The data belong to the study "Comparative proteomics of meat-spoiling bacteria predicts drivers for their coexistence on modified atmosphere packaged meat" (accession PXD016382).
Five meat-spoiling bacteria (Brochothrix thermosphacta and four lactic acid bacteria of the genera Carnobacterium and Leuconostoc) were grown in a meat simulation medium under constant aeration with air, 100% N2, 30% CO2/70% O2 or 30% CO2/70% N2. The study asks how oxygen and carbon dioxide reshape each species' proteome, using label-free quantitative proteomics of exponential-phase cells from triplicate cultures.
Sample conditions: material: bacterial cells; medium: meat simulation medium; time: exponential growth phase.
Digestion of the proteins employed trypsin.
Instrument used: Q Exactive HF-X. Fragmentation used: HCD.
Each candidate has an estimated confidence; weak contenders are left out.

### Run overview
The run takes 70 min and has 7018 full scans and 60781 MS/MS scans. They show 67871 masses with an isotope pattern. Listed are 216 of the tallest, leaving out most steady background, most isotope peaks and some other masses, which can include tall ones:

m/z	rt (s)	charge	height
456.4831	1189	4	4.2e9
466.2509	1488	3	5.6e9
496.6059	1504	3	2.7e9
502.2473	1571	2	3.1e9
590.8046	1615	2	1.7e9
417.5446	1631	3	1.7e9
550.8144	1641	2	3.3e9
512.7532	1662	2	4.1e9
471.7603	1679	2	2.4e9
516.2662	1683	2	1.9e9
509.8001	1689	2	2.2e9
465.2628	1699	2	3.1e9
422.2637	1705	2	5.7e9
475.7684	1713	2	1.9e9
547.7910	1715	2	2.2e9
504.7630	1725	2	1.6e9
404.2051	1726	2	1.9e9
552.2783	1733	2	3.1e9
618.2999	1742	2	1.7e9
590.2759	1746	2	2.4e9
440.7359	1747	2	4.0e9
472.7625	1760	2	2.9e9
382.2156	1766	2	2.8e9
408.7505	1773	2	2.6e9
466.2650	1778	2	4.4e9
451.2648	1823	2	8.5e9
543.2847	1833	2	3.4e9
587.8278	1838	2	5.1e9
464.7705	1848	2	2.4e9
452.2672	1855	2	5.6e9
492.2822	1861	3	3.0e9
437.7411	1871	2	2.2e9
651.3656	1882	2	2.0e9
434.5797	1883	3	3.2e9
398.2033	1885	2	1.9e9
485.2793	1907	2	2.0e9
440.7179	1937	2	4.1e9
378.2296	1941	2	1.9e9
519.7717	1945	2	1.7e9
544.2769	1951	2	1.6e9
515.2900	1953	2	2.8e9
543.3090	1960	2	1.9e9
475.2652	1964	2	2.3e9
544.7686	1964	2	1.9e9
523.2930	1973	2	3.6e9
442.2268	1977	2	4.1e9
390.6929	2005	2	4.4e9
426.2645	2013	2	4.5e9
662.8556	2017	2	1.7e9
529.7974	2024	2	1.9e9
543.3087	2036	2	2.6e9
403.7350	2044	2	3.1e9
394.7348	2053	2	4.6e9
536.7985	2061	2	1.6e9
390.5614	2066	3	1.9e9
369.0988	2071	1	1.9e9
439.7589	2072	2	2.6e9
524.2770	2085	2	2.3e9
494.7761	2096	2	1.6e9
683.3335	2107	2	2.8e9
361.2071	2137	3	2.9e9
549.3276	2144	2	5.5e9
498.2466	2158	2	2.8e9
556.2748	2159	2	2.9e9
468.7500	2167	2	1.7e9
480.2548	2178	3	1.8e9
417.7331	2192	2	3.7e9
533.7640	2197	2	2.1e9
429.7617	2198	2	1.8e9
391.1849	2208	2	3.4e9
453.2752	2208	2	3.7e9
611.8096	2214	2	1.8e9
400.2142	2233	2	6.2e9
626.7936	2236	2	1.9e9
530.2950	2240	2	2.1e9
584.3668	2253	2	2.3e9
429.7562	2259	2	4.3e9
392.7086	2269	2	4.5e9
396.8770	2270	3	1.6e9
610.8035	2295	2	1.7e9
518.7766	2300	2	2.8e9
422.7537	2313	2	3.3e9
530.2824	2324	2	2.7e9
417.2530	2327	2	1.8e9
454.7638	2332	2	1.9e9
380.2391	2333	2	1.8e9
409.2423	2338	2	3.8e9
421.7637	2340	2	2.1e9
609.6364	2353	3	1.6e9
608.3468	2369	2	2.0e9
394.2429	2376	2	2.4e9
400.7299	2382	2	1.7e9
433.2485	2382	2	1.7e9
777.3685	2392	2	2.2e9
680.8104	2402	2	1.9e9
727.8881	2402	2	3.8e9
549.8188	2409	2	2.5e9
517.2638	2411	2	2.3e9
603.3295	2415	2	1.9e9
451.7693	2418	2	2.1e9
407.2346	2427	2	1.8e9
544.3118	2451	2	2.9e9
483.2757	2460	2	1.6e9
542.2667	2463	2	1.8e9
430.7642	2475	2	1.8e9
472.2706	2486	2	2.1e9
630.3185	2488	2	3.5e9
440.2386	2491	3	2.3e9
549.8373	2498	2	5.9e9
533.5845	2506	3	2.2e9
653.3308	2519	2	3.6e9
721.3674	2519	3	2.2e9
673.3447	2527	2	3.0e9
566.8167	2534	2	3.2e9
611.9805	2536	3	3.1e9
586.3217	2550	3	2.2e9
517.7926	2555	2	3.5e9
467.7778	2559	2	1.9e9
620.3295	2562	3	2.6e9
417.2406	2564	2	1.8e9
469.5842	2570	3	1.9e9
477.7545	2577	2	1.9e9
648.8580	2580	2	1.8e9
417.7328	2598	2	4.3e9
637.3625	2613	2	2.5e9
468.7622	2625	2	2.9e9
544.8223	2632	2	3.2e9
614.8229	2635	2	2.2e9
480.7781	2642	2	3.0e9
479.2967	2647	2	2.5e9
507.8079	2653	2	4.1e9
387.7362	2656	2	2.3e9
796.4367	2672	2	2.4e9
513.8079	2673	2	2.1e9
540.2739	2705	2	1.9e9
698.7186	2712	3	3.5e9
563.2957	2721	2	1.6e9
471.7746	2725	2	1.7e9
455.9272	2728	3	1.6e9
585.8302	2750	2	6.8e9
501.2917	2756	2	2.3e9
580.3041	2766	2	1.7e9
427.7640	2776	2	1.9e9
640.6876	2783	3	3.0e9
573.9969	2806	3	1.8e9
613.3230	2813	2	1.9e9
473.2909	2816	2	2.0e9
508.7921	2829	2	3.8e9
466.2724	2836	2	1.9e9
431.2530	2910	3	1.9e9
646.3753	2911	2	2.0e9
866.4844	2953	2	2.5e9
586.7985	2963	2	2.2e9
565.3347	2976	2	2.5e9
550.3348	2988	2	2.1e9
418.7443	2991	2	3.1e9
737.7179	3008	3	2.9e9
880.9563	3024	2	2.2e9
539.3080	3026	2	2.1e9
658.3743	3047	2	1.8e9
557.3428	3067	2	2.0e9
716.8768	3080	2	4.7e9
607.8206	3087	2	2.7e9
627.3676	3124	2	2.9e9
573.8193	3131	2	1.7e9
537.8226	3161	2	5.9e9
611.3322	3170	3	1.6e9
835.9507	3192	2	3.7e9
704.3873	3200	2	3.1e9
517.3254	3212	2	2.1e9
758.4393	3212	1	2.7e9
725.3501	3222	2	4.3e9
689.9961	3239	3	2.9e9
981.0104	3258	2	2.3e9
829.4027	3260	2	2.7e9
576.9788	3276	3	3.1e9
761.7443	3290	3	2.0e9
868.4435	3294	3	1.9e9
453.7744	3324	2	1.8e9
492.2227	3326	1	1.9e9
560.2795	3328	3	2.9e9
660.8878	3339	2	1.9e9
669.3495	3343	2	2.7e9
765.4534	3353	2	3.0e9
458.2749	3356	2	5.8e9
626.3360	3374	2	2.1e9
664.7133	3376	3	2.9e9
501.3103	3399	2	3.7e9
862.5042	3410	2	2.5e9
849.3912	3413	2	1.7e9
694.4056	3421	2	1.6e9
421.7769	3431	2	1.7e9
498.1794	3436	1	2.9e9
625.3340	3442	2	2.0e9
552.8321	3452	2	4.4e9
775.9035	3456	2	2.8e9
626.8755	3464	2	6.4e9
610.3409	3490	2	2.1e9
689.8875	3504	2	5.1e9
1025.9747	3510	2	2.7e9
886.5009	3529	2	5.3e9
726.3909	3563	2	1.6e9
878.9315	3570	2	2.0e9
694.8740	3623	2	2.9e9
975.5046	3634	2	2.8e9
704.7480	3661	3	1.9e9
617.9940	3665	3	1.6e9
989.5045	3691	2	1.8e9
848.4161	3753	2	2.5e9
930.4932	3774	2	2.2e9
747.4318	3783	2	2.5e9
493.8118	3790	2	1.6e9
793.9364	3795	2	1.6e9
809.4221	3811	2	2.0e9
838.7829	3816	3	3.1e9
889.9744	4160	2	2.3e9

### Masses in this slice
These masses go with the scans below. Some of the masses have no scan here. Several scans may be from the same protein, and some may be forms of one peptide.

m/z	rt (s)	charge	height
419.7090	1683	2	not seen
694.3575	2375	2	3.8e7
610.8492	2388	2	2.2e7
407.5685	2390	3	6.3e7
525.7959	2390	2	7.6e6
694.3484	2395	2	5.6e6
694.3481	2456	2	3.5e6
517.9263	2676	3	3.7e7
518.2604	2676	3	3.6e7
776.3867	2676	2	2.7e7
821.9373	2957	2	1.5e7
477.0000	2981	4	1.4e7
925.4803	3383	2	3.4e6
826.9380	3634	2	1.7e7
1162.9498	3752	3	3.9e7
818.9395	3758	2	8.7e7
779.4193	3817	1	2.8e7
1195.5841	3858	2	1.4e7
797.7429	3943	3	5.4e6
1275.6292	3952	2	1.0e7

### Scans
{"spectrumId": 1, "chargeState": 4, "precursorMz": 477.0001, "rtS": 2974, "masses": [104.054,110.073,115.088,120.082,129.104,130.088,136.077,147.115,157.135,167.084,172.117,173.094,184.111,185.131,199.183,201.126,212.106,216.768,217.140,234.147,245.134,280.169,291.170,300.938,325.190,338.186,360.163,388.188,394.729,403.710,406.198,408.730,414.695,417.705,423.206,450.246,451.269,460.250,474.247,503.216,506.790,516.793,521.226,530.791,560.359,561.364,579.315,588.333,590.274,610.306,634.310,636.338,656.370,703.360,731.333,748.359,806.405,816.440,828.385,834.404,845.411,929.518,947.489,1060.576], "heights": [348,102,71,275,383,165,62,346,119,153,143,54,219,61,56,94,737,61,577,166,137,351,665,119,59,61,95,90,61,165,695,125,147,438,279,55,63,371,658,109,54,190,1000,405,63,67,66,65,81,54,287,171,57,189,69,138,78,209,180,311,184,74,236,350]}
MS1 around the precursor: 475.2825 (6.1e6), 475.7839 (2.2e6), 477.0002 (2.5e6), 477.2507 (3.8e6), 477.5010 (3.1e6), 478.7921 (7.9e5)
Call: MIDLHSHLLPNIDDGSK
Posterior probability: 99%
Protein: Tyrosine-protein phosphatase (KIJ12_08770, A0A9Q3SWT8)
Fragment ions: 147.12 y1 | 234.15 y2 | 291.17 y3 | 406.20 y4 | 521.23 y5 | 634.31 y6 | 748.36 y7 | 845.41 y8 | 423.21 y8(2+) | 245.13 b2 | 360.16 b3 | 610.31 b5 | 834.40 b7 | 417.71 b7(2+) | 947.49 b8 | 474.25 b8(2+) | 1060.58 b9 | 530.79 b9(2+) | 579.32 b10(2+) | 636.34 b11(2+) | 129.10 y1-H2O | 130.09 y1-NH3 | 388.19 y4-H2O | 503.22 y5-H2O | 731.33 y7-NH3 | 828.39 y8-NH3 | 414.70 y8-NH3(2+) | 217.14 a2 | 806.41 a7 | 184.11 int(PN-CO) | 212.11 int(PN) | 325.19 int(LPN) | 338.19 int(LHS) | 451.27 int(SHLL) | 104.05 Imm-M | 110.07 Imm-H

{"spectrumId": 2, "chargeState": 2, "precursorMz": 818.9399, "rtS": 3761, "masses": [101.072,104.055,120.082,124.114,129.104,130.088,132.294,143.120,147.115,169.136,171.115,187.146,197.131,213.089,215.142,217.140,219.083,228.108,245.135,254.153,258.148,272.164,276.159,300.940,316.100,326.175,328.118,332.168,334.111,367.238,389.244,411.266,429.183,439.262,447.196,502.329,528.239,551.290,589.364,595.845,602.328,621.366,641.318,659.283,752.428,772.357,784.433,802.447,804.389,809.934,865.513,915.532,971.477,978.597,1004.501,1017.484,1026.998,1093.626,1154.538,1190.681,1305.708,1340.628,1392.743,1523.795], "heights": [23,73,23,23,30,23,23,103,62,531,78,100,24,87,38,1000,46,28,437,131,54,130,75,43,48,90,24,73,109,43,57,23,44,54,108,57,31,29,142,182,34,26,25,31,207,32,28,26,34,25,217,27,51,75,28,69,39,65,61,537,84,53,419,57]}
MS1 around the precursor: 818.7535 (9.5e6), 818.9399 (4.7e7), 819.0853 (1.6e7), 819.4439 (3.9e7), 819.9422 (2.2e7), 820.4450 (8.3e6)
Call: IMSDPDILYSLIEK
Posterior probability: 99%
Protein: Tyrosine-protein phosphatase (KIJ12_08770, A0A9Q3SWT8)
Fragment ions: 147.12 y1 | 276.16 y2 | 389.24 y3 | 502.33 y4 | 589.36 y5 | 752.43 y6 | 865.51 y7 | 978.60 y8 | 1093.63 y9 | 1190.68 y10 | 595.85 y10(2+) | 1305.71 y11 | 1392.74 y12 | 1523.80 y13 | 245.14 b2 | 332.17 b3 | 447.20 b4 | 659.28 b6 | 772.36 b7 | 129.10 y1-H2O | 130.09 y1-NH3 | 258.15 y2-H2O | 429.18 b4-H2O | 217.14 a2 | 809.93 precursor-H2O(2+) | 213.09 int(DP) | 219.08 int(MS) | 316.10 int(MSD-H2O) | 326.18 int(PDI) | 328.12 int(DPD) | 334.11 int(MSD) | 439.26 int(PDIL) | 602.33 int(PDILY) | 104.06 Imm-M

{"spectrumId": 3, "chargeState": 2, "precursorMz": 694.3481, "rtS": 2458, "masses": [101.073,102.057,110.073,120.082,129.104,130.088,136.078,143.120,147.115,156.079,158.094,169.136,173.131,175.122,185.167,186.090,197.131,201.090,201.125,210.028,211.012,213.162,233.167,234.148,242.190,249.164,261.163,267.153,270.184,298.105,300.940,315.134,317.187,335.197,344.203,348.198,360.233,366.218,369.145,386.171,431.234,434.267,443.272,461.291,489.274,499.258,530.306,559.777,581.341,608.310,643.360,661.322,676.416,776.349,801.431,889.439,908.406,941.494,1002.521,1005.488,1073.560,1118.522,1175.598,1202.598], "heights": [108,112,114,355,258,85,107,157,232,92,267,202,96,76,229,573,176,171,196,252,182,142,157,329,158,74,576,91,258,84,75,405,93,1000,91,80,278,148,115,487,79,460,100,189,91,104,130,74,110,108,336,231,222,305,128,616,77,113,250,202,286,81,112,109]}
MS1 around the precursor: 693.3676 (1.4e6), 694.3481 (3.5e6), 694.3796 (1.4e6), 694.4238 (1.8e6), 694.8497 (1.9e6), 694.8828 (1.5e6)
Call: NAEAILDGN[Deamidated]NVEK
Posterior probability: 65%
Other contenders: NAEAIIDGN[Deamidated]NVEK (confidence 30%)
Protein: Tyrosine-protein phosphatase (KIJ12_08770, A0A9Q3SWT8)
Fragment ions (best match): 147.12 y1 | 489.27 y4 | 661.32 y6 | 776.35 y7 | 889.44 y8 | 1002.52 y9 | 1073.56 y10 | 1202.60 y11 | 186.09 b2 | 315.13 b3 | 386.17 b4 | 499.26 b5 | 129.10 y1-H2O | 130.09 y1-NH3 | 298.11 b3-NH3 | 369.15 b4-NH3 | 158.09 a2 | 102.06 Imm-E

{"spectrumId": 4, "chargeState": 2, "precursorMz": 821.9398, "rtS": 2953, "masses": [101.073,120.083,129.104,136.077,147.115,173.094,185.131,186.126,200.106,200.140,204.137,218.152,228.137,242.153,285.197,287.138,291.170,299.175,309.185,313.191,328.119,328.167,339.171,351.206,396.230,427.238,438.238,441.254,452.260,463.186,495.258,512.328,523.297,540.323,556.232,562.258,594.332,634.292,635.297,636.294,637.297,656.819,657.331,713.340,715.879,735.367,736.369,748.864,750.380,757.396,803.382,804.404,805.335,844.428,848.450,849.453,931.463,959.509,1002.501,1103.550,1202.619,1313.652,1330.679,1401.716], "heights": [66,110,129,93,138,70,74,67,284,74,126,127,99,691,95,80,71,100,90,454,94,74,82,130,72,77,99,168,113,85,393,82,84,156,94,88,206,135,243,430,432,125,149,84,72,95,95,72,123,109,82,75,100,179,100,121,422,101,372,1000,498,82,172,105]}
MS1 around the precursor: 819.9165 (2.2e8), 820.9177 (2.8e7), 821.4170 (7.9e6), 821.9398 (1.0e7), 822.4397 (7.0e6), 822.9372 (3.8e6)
Call: GAIAQVTASSYVGSFGK
Posterior probability: 99%
Protein: Tyrosine-protein phosphatase (KIJ12_08770, A0A9Q3SWT8)
Fragment ions: 147.12 y1 | 204.14 y2 | 351.21 y3 | 438.24 y4 | 495.26 y5 | 594.33 y6 | 757.40 y7 | 844.43 y8 | 931.46 y9 | 1002.50 y10 | 1103.55 y11 | 1202.62 y12 | 1330.68 y13 | 1401.72 y14 | 242.15 b3 | 313.19 b4 | 441.25 b5 | 540.32 b6 | 129.10 y1-H2O | 186.13 y2-H2O | 1313.65 y13-NH3 | 657.33 y13-NH3(2+) | 523.30 b6-NH3 | 101.07 a2 | 285.20 a4 | 512.33 a6 | 173.09 int(TA) | 185.13 int(AI) | 200.11 int(AQ) | 200.14 int(QV-CO) | 228.14 int(QV) | 299.18 int(AQV) | 120.08 Imm-F | 136.08 Imm-Y

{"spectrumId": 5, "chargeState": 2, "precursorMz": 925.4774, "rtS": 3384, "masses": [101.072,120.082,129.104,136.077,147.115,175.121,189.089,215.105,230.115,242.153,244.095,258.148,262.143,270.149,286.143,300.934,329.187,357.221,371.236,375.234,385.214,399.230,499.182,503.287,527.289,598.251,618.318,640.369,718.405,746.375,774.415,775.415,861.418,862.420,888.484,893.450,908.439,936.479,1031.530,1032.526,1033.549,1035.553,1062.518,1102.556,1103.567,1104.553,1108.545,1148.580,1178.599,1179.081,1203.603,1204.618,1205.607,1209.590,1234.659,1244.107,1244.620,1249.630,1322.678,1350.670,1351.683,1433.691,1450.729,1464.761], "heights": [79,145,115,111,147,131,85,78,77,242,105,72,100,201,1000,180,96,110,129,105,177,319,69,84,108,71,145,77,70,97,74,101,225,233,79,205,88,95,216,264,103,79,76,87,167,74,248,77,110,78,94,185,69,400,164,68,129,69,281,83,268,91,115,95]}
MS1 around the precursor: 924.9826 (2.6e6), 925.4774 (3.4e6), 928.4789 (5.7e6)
Call: ADVIQLTSQFQDQLDK with an M+1 precursor
Posterior probability: 90%
Protein: Tyrosine-protein phosphatase (KIJ12_08770, A0A9Q3SWT8)
Fragment ions: 147.12 y1 | 262.14 y2 | 375.23 y3 | 503.29 y4 | 618.32 y5 | 746.38 y6 | 893.45 y7 | 1108.55 y9 | 1209.59 y10 | 1322.68 y11 | 1450.73 y12 | 286.14 b3 | 399.23 b4 | 527.29 b5 | 640.37 b6 | 129.10 y1-H2O | 357.22 y3-H2O | 1433.69 y12-NH3 | 258.15 a3 | 371.24 a4 | 189.09 int(TS) | 215.11 int(DV) | 242.15 int(IQ) | 244.10 int(QD) | 101.07 Imm-Q | 120.08 Imm-F

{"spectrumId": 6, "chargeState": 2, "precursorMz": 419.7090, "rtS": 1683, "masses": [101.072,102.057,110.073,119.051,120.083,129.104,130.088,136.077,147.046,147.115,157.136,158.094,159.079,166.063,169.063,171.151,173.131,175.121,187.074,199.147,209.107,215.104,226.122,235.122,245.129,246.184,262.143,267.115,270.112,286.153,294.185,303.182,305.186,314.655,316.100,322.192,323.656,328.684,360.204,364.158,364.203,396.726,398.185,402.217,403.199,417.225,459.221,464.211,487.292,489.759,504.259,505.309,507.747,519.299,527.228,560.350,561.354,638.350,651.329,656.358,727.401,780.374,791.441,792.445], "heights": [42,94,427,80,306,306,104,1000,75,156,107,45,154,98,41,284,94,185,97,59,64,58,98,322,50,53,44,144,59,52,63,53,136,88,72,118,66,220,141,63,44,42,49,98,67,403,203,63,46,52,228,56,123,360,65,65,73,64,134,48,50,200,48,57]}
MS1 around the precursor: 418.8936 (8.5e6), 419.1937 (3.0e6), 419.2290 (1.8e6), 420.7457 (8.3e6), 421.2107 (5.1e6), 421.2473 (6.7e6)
Call: unassigned

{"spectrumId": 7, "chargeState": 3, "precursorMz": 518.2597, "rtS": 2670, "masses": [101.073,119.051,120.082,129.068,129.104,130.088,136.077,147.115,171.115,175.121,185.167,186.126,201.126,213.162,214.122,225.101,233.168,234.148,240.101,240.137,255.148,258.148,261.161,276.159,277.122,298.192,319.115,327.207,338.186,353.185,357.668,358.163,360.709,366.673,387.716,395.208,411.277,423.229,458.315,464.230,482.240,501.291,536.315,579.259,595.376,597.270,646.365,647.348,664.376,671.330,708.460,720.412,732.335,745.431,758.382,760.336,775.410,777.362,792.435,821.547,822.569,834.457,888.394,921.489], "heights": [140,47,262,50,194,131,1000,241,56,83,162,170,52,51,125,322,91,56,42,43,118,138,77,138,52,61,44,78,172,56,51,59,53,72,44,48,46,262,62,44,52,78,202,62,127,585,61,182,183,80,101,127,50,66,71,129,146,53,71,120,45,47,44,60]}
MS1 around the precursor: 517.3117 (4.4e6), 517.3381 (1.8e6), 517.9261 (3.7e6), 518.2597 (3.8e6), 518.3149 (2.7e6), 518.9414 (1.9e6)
Call: SHLGSDYQQLFEK with an M+1 precursor
Posterior probability: 99%
Protein: Tyrosine-protein phosphatase (KIJ12_08770, A0A9Q3SWT8)
Fragment ions: 147.12 y1 | 276.16 y2 | 423.23 y3 | 536.32 y4 | 664.38 y5 | 792.44 y6 | 225.10 b2 | 338.19 b3 | 395.21 b4 | 482.24 b5 | 597.27 b6 | 760.34 b7 | 888.39 b8 | 129.10 y1-H2O | 130.09 y1-NH3 | 258.15 y2-H2O | 646.37 y5-H2O | 647.35 y5-NH3 | 775.41 y6-NH3 | 387.72 y6-H2O(2+) | 464.23 b5-H2O | 579.26 b6-H2O | 732.34 a7 | 171.12 int(LG) | 233.17 int(LF-CO) | 261.16 int(LF) | 277.12 int(FE) | 101.07 Imm-Q | 120.08 Imm-F | 136.08 Imm-Y

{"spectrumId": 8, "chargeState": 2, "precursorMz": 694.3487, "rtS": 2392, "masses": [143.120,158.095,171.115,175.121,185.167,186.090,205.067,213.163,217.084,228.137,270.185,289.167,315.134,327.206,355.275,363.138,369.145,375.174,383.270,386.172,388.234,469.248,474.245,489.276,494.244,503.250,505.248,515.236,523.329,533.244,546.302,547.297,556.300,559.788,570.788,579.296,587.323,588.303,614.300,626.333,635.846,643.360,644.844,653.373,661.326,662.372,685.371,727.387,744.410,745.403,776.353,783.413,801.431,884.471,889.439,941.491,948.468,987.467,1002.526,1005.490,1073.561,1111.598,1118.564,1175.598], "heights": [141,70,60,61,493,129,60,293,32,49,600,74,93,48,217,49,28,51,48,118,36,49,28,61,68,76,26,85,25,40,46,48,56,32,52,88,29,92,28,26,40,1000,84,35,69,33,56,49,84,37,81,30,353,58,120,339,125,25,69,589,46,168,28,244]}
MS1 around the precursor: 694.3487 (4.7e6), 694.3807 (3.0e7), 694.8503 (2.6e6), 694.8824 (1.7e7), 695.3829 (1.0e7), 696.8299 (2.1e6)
Call: NAEAILDGN[Deamidated]NVEK
Posterior probability: 60%
Other contenders: NAEAIIDGN[Deamidated]NVEK (confidence 25%)
Protein: Tyrosine-protein phosphatase (KIJ12_08770, A0A9Q3SWT8)
Fragment ions (best match): 489.28 y4 | 661.33 y6 | 776.35 y7 | 889.44 y8 | 1002.53 y9 | 1073.56 y10 | 186.09 b2 | 315.13 b3 | 386.17 b4 | 369.15 b4-NH3 | 158.10 a2

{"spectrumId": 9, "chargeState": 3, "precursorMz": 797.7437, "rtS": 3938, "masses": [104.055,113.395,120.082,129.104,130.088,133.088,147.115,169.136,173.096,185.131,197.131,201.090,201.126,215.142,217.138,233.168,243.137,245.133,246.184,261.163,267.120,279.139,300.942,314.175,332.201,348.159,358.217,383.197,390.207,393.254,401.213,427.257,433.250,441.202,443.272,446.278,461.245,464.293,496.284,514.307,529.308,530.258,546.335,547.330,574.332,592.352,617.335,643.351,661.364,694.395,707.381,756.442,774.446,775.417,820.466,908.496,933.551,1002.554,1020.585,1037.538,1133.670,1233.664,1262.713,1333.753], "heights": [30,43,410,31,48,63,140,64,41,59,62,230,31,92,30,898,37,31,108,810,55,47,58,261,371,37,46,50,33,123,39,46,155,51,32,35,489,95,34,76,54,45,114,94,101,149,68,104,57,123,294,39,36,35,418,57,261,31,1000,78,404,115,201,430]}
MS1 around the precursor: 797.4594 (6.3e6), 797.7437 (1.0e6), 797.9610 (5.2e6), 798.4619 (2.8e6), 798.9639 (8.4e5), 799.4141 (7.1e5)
Call: none found

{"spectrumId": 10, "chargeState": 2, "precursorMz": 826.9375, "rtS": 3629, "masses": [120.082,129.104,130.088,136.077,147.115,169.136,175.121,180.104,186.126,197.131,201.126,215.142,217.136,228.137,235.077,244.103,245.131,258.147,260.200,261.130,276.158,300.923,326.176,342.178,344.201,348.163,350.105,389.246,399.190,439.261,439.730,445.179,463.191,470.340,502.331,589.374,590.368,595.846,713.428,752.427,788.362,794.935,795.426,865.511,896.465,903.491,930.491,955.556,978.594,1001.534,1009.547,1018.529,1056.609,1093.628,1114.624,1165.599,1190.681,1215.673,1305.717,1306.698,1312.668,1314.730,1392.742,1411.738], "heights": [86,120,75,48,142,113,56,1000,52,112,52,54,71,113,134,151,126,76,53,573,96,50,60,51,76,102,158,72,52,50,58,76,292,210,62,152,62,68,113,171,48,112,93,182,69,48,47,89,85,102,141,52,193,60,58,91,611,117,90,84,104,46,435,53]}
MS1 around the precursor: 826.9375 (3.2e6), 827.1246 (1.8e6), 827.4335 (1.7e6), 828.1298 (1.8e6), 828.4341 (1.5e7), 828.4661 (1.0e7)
Compared with scan 2, this peptide measures about 16.00 Da heavier. Recurring here: that scan's y6, y7, y8, y9, y10, y10(2+), y11 and y12. Moved by the same mass: that scan's b2 to 261.13, b3 to 348.16, b4 to 463.19, b7 to 788.36.
Call: IM[Oxidation]SDPDILYSLIEK
Posterior probability: 99%
Protein: Tyrosine-protein phosphatase (KIJ12_08770, A0A9Q3SWT8)
Fragment ions: 147.12 y1 | 276.16 y2 | 389.25 y3 | 502.33 y4 | 752.43 y6 | 865.51 y7 | 978.59 y8 | 1093.63 y9 | 1190.68 y10 | 595.85 y10(2+) | 1305.72 y11 | 1392.74 y12 | 261.13 b2 | 348.16 b3 | 463.19 b4 | 788.36 b7 | 129.10 y1-H2O | 130.09 y1-NH3 | 258.15 y2-H2O | 197.13 b2-CH4SO | 399.19 b4-CH4SO | 445.18 b4-H2O | 794.94 precursor-CH4SO(2+) | 201.13 int(SL) | 235.08 int(M[Oxidation]S) | 326.18 int(PDI) | 350.11 int(M[Oxidation]SD) | 439.26 int(PDIL) | 136.08 Imm-Y

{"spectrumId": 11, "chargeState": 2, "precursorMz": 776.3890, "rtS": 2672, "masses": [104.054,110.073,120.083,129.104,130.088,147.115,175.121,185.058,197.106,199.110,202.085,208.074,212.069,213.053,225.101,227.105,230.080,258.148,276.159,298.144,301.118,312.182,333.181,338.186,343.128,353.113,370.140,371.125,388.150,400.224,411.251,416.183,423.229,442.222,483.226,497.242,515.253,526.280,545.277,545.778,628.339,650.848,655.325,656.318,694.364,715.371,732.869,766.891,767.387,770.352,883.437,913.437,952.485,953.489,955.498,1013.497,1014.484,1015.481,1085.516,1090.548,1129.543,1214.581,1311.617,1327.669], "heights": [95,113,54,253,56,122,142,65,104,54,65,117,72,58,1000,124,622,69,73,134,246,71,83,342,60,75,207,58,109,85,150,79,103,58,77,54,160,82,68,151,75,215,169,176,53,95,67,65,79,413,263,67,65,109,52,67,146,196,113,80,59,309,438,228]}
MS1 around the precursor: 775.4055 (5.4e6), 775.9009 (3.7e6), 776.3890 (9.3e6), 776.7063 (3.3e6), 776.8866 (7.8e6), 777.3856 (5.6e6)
Call: SHLGSDYQQLFEK
Posterior probability: 99%
Protein: Tyrosine-protein phosphatase (KIJ12_08770, A0A9Q3SWT8)
Fragment ions: 147.12 y1 | 276.16 y2 | 423.23 y3 | 955.50 y7 | 1214.58 y10 | 1327.67 y11 | 732.87 y12(2+) | 225.10 b2 | 338.19 b3 | 1129.54 b10 | 129.10 y1-H2O | 130.09 y1-NH3 | 258.15 y2-H2O | 197.11 a2 | 767.39 precursor-H2O(2+) | 110.07 Imm-H | 120.08 Imm-F

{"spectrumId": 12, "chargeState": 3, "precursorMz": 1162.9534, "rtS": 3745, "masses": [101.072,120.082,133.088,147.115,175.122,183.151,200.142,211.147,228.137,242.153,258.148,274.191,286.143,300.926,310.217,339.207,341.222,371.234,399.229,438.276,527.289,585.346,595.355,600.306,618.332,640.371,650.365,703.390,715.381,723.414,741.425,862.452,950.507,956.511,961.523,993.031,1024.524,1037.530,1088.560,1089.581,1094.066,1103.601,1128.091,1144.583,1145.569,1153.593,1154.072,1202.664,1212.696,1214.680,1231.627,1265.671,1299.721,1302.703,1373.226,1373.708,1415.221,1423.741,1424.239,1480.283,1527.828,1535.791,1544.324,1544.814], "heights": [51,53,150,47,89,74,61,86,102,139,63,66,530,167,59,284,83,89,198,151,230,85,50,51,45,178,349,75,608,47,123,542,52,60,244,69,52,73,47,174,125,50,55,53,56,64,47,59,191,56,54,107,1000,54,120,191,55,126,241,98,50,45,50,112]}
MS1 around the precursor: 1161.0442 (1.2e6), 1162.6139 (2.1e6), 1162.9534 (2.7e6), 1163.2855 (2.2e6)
Call: ADVIQLTSQFQDQLDKENIPLQVFPSQEVR with an M+1 precursor
Posterior probability: 99%
Protein: Tyrosine-protein phosphatase (KIJ12_08770, A0A9Q3SWT8)
Fragment ions: 175.12 y1 | 274.19 y2 | 618.33 y5 | 715.38 y6 | 862.45 y7 | 961.52 y8 | 1089.58 y9 | 1202.66 y10 | 1299.72 y11 | 650.37 y11(2+) | 1128.09 y19(2+) | 1265.67 y21(2+) | 1373.23 y23(2+) | 1423.74 y24(2+) | 1480.28 y25(2+) | 1544.32 y26(2+) | 286.14 b3 | 399.23 b4 | 527.29 b5 | 640.37 b6 | 741.43 b7 | 956.51 b9 | 1103.60 b10 | 1037.53 b18(2+) | 1094.07 b19(2+) | 1415.22 y24-NH3(2+) | 1535.79 y26-NH3(2+) | 723.41 b7-H2O | 258.15 a3 | 371.23 a4 | 183.15 int(IP-CO) | 200.14 int(NI-CO) | 211.15 int(IP) | 228.14 int(NI) | 242.15 int(IQ) | 339.21 int(PLQ) | 341.22 int(VIQ) | 438.28 int(NIPL) | 585.35 int(PLQVF) | 101.07 Imm-Q | 120.08 Imm-F | 1424.24 y24(2+) iso1 | 1544.81 y26(2+) iso1

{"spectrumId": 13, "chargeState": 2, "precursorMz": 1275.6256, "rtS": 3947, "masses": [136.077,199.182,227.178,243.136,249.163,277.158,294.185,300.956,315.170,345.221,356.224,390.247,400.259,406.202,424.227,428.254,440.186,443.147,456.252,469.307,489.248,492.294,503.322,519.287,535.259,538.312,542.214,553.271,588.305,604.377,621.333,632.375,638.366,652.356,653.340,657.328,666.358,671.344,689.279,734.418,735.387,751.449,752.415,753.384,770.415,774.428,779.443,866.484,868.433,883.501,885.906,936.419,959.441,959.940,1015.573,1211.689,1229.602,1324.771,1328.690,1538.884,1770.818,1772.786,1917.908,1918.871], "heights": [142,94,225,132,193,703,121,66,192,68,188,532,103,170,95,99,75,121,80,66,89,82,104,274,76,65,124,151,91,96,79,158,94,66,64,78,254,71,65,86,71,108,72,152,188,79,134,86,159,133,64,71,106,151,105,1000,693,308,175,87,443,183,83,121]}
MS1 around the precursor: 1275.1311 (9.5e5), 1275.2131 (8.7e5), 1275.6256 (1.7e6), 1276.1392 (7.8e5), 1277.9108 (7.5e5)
Call: YLLLEFPDDDVPTYSENMIFK with an M+1 precursor
Posterior probability: 90%
Protein: Tyrosine-protein phosphatase (KIJ12_08770, A0A9Q3SWT8)
Fragment ions: 294.19 y2 | 538.31 y4 | 652.36 y5 | 868.43 y7 | 1229.60 y10 | 1770.82 y15 | 885.91 y15(2+) | 959.44 y16(2+) | 277.16 b2 | 390.25 b3 | 632.38 b5 | 779.44 b6 | 249.16 a2 | 604.38 a5 | 751.45 a6 | 356.22 int(LLE) | 443.15 int(PDDD) | 469.31 int(LLLE) | 542.21 int(PDDDV) | 136.08 Imm-Y | 959.94 y16(2+) iso1

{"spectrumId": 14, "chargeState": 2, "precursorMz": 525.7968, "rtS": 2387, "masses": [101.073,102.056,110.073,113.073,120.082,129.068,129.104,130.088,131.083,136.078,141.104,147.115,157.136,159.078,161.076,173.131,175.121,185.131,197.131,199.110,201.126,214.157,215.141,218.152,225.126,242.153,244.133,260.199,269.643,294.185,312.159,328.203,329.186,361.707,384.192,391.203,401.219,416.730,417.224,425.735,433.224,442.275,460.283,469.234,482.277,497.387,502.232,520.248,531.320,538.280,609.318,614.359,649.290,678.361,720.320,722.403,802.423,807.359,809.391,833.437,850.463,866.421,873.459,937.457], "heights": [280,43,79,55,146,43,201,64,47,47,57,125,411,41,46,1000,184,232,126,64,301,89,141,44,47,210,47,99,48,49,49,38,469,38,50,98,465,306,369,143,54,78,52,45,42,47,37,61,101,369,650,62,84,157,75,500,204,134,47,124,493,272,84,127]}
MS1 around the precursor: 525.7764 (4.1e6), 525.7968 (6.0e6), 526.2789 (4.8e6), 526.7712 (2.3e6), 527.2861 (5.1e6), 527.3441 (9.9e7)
Call: SIQIAHPER
Posterior probability: 99%
Protein: Tyrosine-protein phosphatase (KIJ12_08770, A0A9Q3SWT8)
Fragment ions: 175.12 y1 | 401.22 y3 | 538.28 y4 | 269.64 y4(2+) | 609.32 y5 | 722.40 y6 | 361.71 y6(2+) | 850.46 y7 | 425.74 y7(2+) | 482.28 y8(2+) | 201.13 b2 | 329.19 b3 | 442.28 b4 | 384.19 y3-NH3 | 833.44 y7-NH3 | 416.73 y7-H2O(2+) | 417.22 y7-NH3(2+) | 312.16 b3-NH3 | 173.13 a2 | 157.14 int(IA-CO) | 185.13 int(IA) | 214.16 int(IQ-CO) | 242.15 int(IQ) | 101.07 Imm-Q | 102.06 Imm-E | 110.07 Imm-H

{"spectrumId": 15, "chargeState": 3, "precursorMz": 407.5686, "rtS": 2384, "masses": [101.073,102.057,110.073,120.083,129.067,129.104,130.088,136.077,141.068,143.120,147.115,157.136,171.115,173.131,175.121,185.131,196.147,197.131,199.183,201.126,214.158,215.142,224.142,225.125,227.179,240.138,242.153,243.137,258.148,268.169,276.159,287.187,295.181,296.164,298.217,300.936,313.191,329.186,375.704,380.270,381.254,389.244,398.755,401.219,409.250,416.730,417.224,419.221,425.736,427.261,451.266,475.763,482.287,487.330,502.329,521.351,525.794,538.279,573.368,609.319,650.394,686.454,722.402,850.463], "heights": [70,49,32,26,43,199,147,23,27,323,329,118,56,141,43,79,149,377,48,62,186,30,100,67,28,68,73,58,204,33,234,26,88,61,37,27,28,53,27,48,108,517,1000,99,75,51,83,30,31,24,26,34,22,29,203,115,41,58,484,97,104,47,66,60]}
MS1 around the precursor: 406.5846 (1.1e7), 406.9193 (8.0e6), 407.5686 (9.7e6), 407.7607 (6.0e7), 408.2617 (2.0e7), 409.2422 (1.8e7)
Relative to scan 14, this peptide measures about 170.10 Da heavier. The two peak together, so the shorter may have broken off the longer in the ion source. The peaks in common include scan 14's y1, y3, y4, y5, y6, y7 and y7(2+).
Call: GISIQIAHPER
Posterior probability: 99%
Protein: Tyrosine-protein phosphatase (KIJ12_08770, A0A9Q3SWT8)
Fragment ions: 175.12 y1 | 401.22 y3 | 538.28 y4 | 609.32 y5 | 722.40 y6 | 850.46 y7 | 425.74 y7(2+) | 525.79 y9(2+) | 171.12 b2 | 258.15 b3 | 416.73 y7-H2O(2+) | 417.22 y7-NH3(2+) | 240.14 b3-H2O | 143.12 a2 | 101.07 Imm-Q | 102.06 Imm-E | 110.07 Imm-H

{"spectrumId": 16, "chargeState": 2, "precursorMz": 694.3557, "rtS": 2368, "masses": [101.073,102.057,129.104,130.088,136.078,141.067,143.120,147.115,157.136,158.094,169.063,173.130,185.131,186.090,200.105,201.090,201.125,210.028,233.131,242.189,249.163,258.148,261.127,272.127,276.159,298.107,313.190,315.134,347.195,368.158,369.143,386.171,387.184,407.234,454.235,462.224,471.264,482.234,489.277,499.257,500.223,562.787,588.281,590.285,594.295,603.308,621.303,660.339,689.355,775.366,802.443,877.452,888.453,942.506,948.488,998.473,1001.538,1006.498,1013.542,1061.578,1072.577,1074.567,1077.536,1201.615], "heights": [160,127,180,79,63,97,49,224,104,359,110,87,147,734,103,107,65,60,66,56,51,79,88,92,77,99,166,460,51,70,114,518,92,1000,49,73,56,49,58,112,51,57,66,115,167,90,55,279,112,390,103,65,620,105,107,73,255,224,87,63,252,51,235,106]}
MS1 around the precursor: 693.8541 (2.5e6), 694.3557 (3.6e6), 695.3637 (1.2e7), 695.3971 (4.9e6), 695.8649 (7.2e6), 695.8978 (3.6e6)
Call: NAEAILDGNNVEK with an M+1 precursor
Posterior probability: 70%
Other contenders: NAEAIIDGNNVEK with an M+1 precursor (confidence 30%)
Protein: Tyrosine-protein phosphatase (KIJ12_08770, A0A9Q3SWT8)
Fragment ions (best match): 147.12 y1 | 276.16 y2 | 489.28 y4 | 660.34 y6 | 775.37 y7 | 888.45 y8 | 1001.54 y9 | 1072.58 y10 | 1201.62 y11 | 186.09 b2 | 315.13 b3 | 386.17 b4 | 499.26 b5 | 129.10 y1-H2O | 130.09 y1-NH3 | 258.15 y2-H2O | 471.26 y4-H2O | 169.06 b2-NH3 | 298.11 b3-NH3 | 368.16 b4-H2O | 369.14 b4-NH3 | 482.23 b5-NH3 | 158.09 a2 | 157.14 int(AI-CO) | 185.13 int(AI) | 201.09 int(AE) | 272.13 int(AEA) | 102.06 Imm-E

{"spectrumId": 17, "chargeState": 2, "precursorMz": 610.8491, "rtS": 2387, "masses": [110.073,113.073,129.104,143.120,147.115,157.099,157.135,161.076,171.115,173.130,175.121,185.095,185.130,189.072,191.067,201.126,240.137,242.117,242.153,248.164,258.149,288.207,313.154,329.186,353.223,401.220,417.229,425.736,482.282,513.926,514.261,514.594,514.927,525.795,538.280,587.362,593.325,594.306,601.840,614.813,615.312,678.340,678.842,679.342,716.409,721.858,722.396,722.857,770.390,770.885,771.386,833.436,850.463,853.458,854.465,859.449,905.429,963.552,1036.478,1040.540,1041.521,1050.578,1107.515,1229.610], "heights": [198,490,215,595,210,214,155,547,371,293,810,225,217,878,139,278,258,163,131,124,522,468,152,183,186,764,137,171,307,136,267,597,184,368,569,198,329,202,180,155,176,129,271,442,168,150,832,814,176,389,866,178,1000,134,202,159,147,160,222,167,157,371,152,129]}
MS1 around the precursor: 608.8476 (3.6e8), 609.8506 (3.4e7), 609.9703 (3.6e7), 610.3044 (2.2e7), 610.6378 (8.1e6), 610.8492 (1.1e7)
The same neutral mass as scan 15, in a different charge state and at about the same time. The peaks in common include that scan's b2, b3, y1, y3, y4, y7, y7(2+) and y9(2+).
Call: GISIQIAHPER
Posterior probability: 99%
Protein: Tyrosine-protein phosphatase (KIJ12_08770, A0A9Q3SWT8)
Fragment ions: 175.12 y1 | 401.22 y3 | 538.28 y4 | 850.46 y7 | 425.74 y7(2+) | 963.55 y8 | 482.28 y8(2+) | 1050.58 y9 | 525.80 y9(2+) | 171.12 b2 | 258.15 b3 | 833.44 y7-NH3 | 240.14 b3-H2O | 353.22 b4-H2O | 143.12 a2 | 601.84 precursor-H2O(2+) | 329.19 int(SIQ) | 110.07 Imm-H

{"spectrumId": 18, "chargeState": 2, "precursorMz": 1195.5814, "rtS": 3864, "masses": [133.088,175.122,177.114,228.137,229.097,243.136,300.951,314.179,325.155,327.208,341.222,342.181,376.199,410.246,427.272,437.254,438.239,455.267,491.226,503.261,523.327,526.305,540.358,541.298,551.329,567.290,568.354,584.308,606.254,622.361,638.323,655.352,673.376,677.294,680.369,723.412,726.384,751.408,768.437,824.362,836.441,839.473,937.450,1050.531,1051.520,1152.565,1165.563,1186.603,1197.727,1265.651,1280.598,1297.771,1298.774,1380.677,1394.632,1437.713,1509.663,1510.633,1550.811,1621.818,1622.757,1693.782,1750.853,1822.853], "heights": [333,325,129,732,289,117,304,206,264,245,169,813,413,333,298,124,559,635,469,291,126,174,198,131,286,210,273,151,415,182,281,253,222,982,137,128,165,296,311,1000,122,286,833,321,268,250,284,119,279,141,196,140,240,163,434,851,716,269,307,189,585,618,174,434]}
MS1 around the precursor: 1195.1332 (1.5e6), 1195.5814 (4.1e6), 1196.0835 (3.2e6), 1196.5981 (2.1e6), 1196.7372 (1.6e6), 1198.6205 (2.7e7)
Call: INGGLLEALDNDDILFADDSNR
Posterior probability: 60%
Other contenders: INGGLIEALDNDDILFADDSNR (confidence 30%)
Protein: Tyrosine-protein phosphatase (KIJ12_08770, A0A9Q3SWT8)
Fragment ions (best match): 175.12 y1 | 376.20 y3 | 491.23 y4 | 606.25 y5 | 677.29 y6 | 824.36 y7 | 937.45 y8 | 1050.53 y9 | 1165.56 y10 | 1280.60 y11 | 1394.63 y12 | 1509.66 y13 | 1622.76 y14 | 1693.78 y15 | 228.14 b2 | 342.18 b4 | 455.27 b5 | 568.35 b6 | 768.44 b8 | 325.16 b4-NH3 | 437.25 b5-H2O | 438.24 b5-NH3 | 551.33 b6-NH3 | 680.37 b7-NH3 | 751.41 b8-NH3 | 427.27 a5 | 540.36 a6 | 229.10 int(NGG) | 243.14 int(LE) | 341.22 int(GGLL)
Probable co-eluting peptide: INVQLAEAIGDLTNTYGINVDR, charge 2, m/z 1195.14; its peaks: 327.21 b3 | 503.26 y4 | 673.38 y6 | 836.44 y7 | 839.47 b8 | 1437.71 y13

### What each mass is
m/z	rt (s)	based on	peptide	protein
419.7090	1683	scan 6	unknown	-
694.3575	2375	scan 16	NAEAILDGNNVEK with an M+1 precursor (I or L uncertain)	Tyrosine-protein phosphatase (A0A9Q3SWT8)
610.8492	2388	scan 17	GISIQIAHPER	Tyrosine-protein phosphatase (A0A9Q3SWT8)
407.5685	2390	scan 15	GISIQIAHPER	Tyrosine-protein phosphatase (A0A9Q3SWT8)
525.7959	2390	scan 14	SIQIAHPER	Tyrosine-protein phosphatase (A0A9Q3SWT8)
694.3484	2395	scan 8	NAEAILDGN[Deamidated]NVEK (I or L uncertain)	Tyrosine-protein phosphatase (A0A9Q3SWT8)
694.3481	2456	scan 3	NAEAILDGN[Deamidated]NVEK (I or L uncertain)	Tyrosine-protein phosphatase (A0A9Q3SWT8)
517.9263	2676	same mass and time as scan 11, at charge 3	SHLGSDYQQLFEK	Tyrosine-protein phosphatase (A0A9Q3SWT8)
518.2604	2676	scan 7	SHLGSDYQQLFEK with an M+1 precursor	Tyrosine-protein phosphatase (A0A9Q3SWT8)
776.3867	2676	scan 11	SHLGSDYQQLFEK	Tyrosine-protein phosphatase (A0A9Q3SWT8)
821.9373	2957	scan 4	GAIAQVTASSYVGSFGK	Tyrosine-protein phosphatase (A0A9Q3SWT8)
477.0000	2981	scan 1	MIDLHSHLLPNIDDGSK	Tyrosine-protein phosphatase (A0A9Q3SWT8)
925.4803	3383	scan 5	ADVIQLTSQFQDQLDK with an M+1 precursor	Tyrosine-protein phosphatase (A0A9Q3SWT8)
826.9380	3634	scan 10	IM[Oxidation]SDPDILYSLIEK	Tyrosine-protein phosphatase (A0A9Q3SWT8)
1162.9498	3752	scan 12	ADVIQLTSQFQDQLDKENIPLQVFPSQEVR with an M+1 precursor	Tyrosine-protein phosphatase (A0A9Q3SWT8)
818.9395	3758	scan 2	IMSDPDILYSLIEK	Tyrosine-protein phosphatase (A0A9Q3SWT8)
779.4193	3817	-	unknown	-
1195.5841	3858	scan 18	INGGLLEALDNDDILFADDSNR (I or L uncertain)	Tyrosine-protein phosphatase (A0A9Q3SWT8)
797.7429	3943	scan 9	unknown	-
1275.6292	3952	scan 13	YLLLEFPDDDVPTYSENMIFK with an M+1 precursor	Tyrosine-protein phosphatase (A0A9Q3SWT8)

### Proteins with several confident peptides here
- Scans 1, 2, 3, 4, 5, 7, 8, 10, 11, 12, 13, 14, 15, 16, 17 and 18: 11 peptides of Tyrosine-protein phosphatase (KIJ12_08770, A0A9Q3SWT8). These scans cover residues 1-17, 53-125, 130-140, 144-174 and 215-240 of its 255 residues.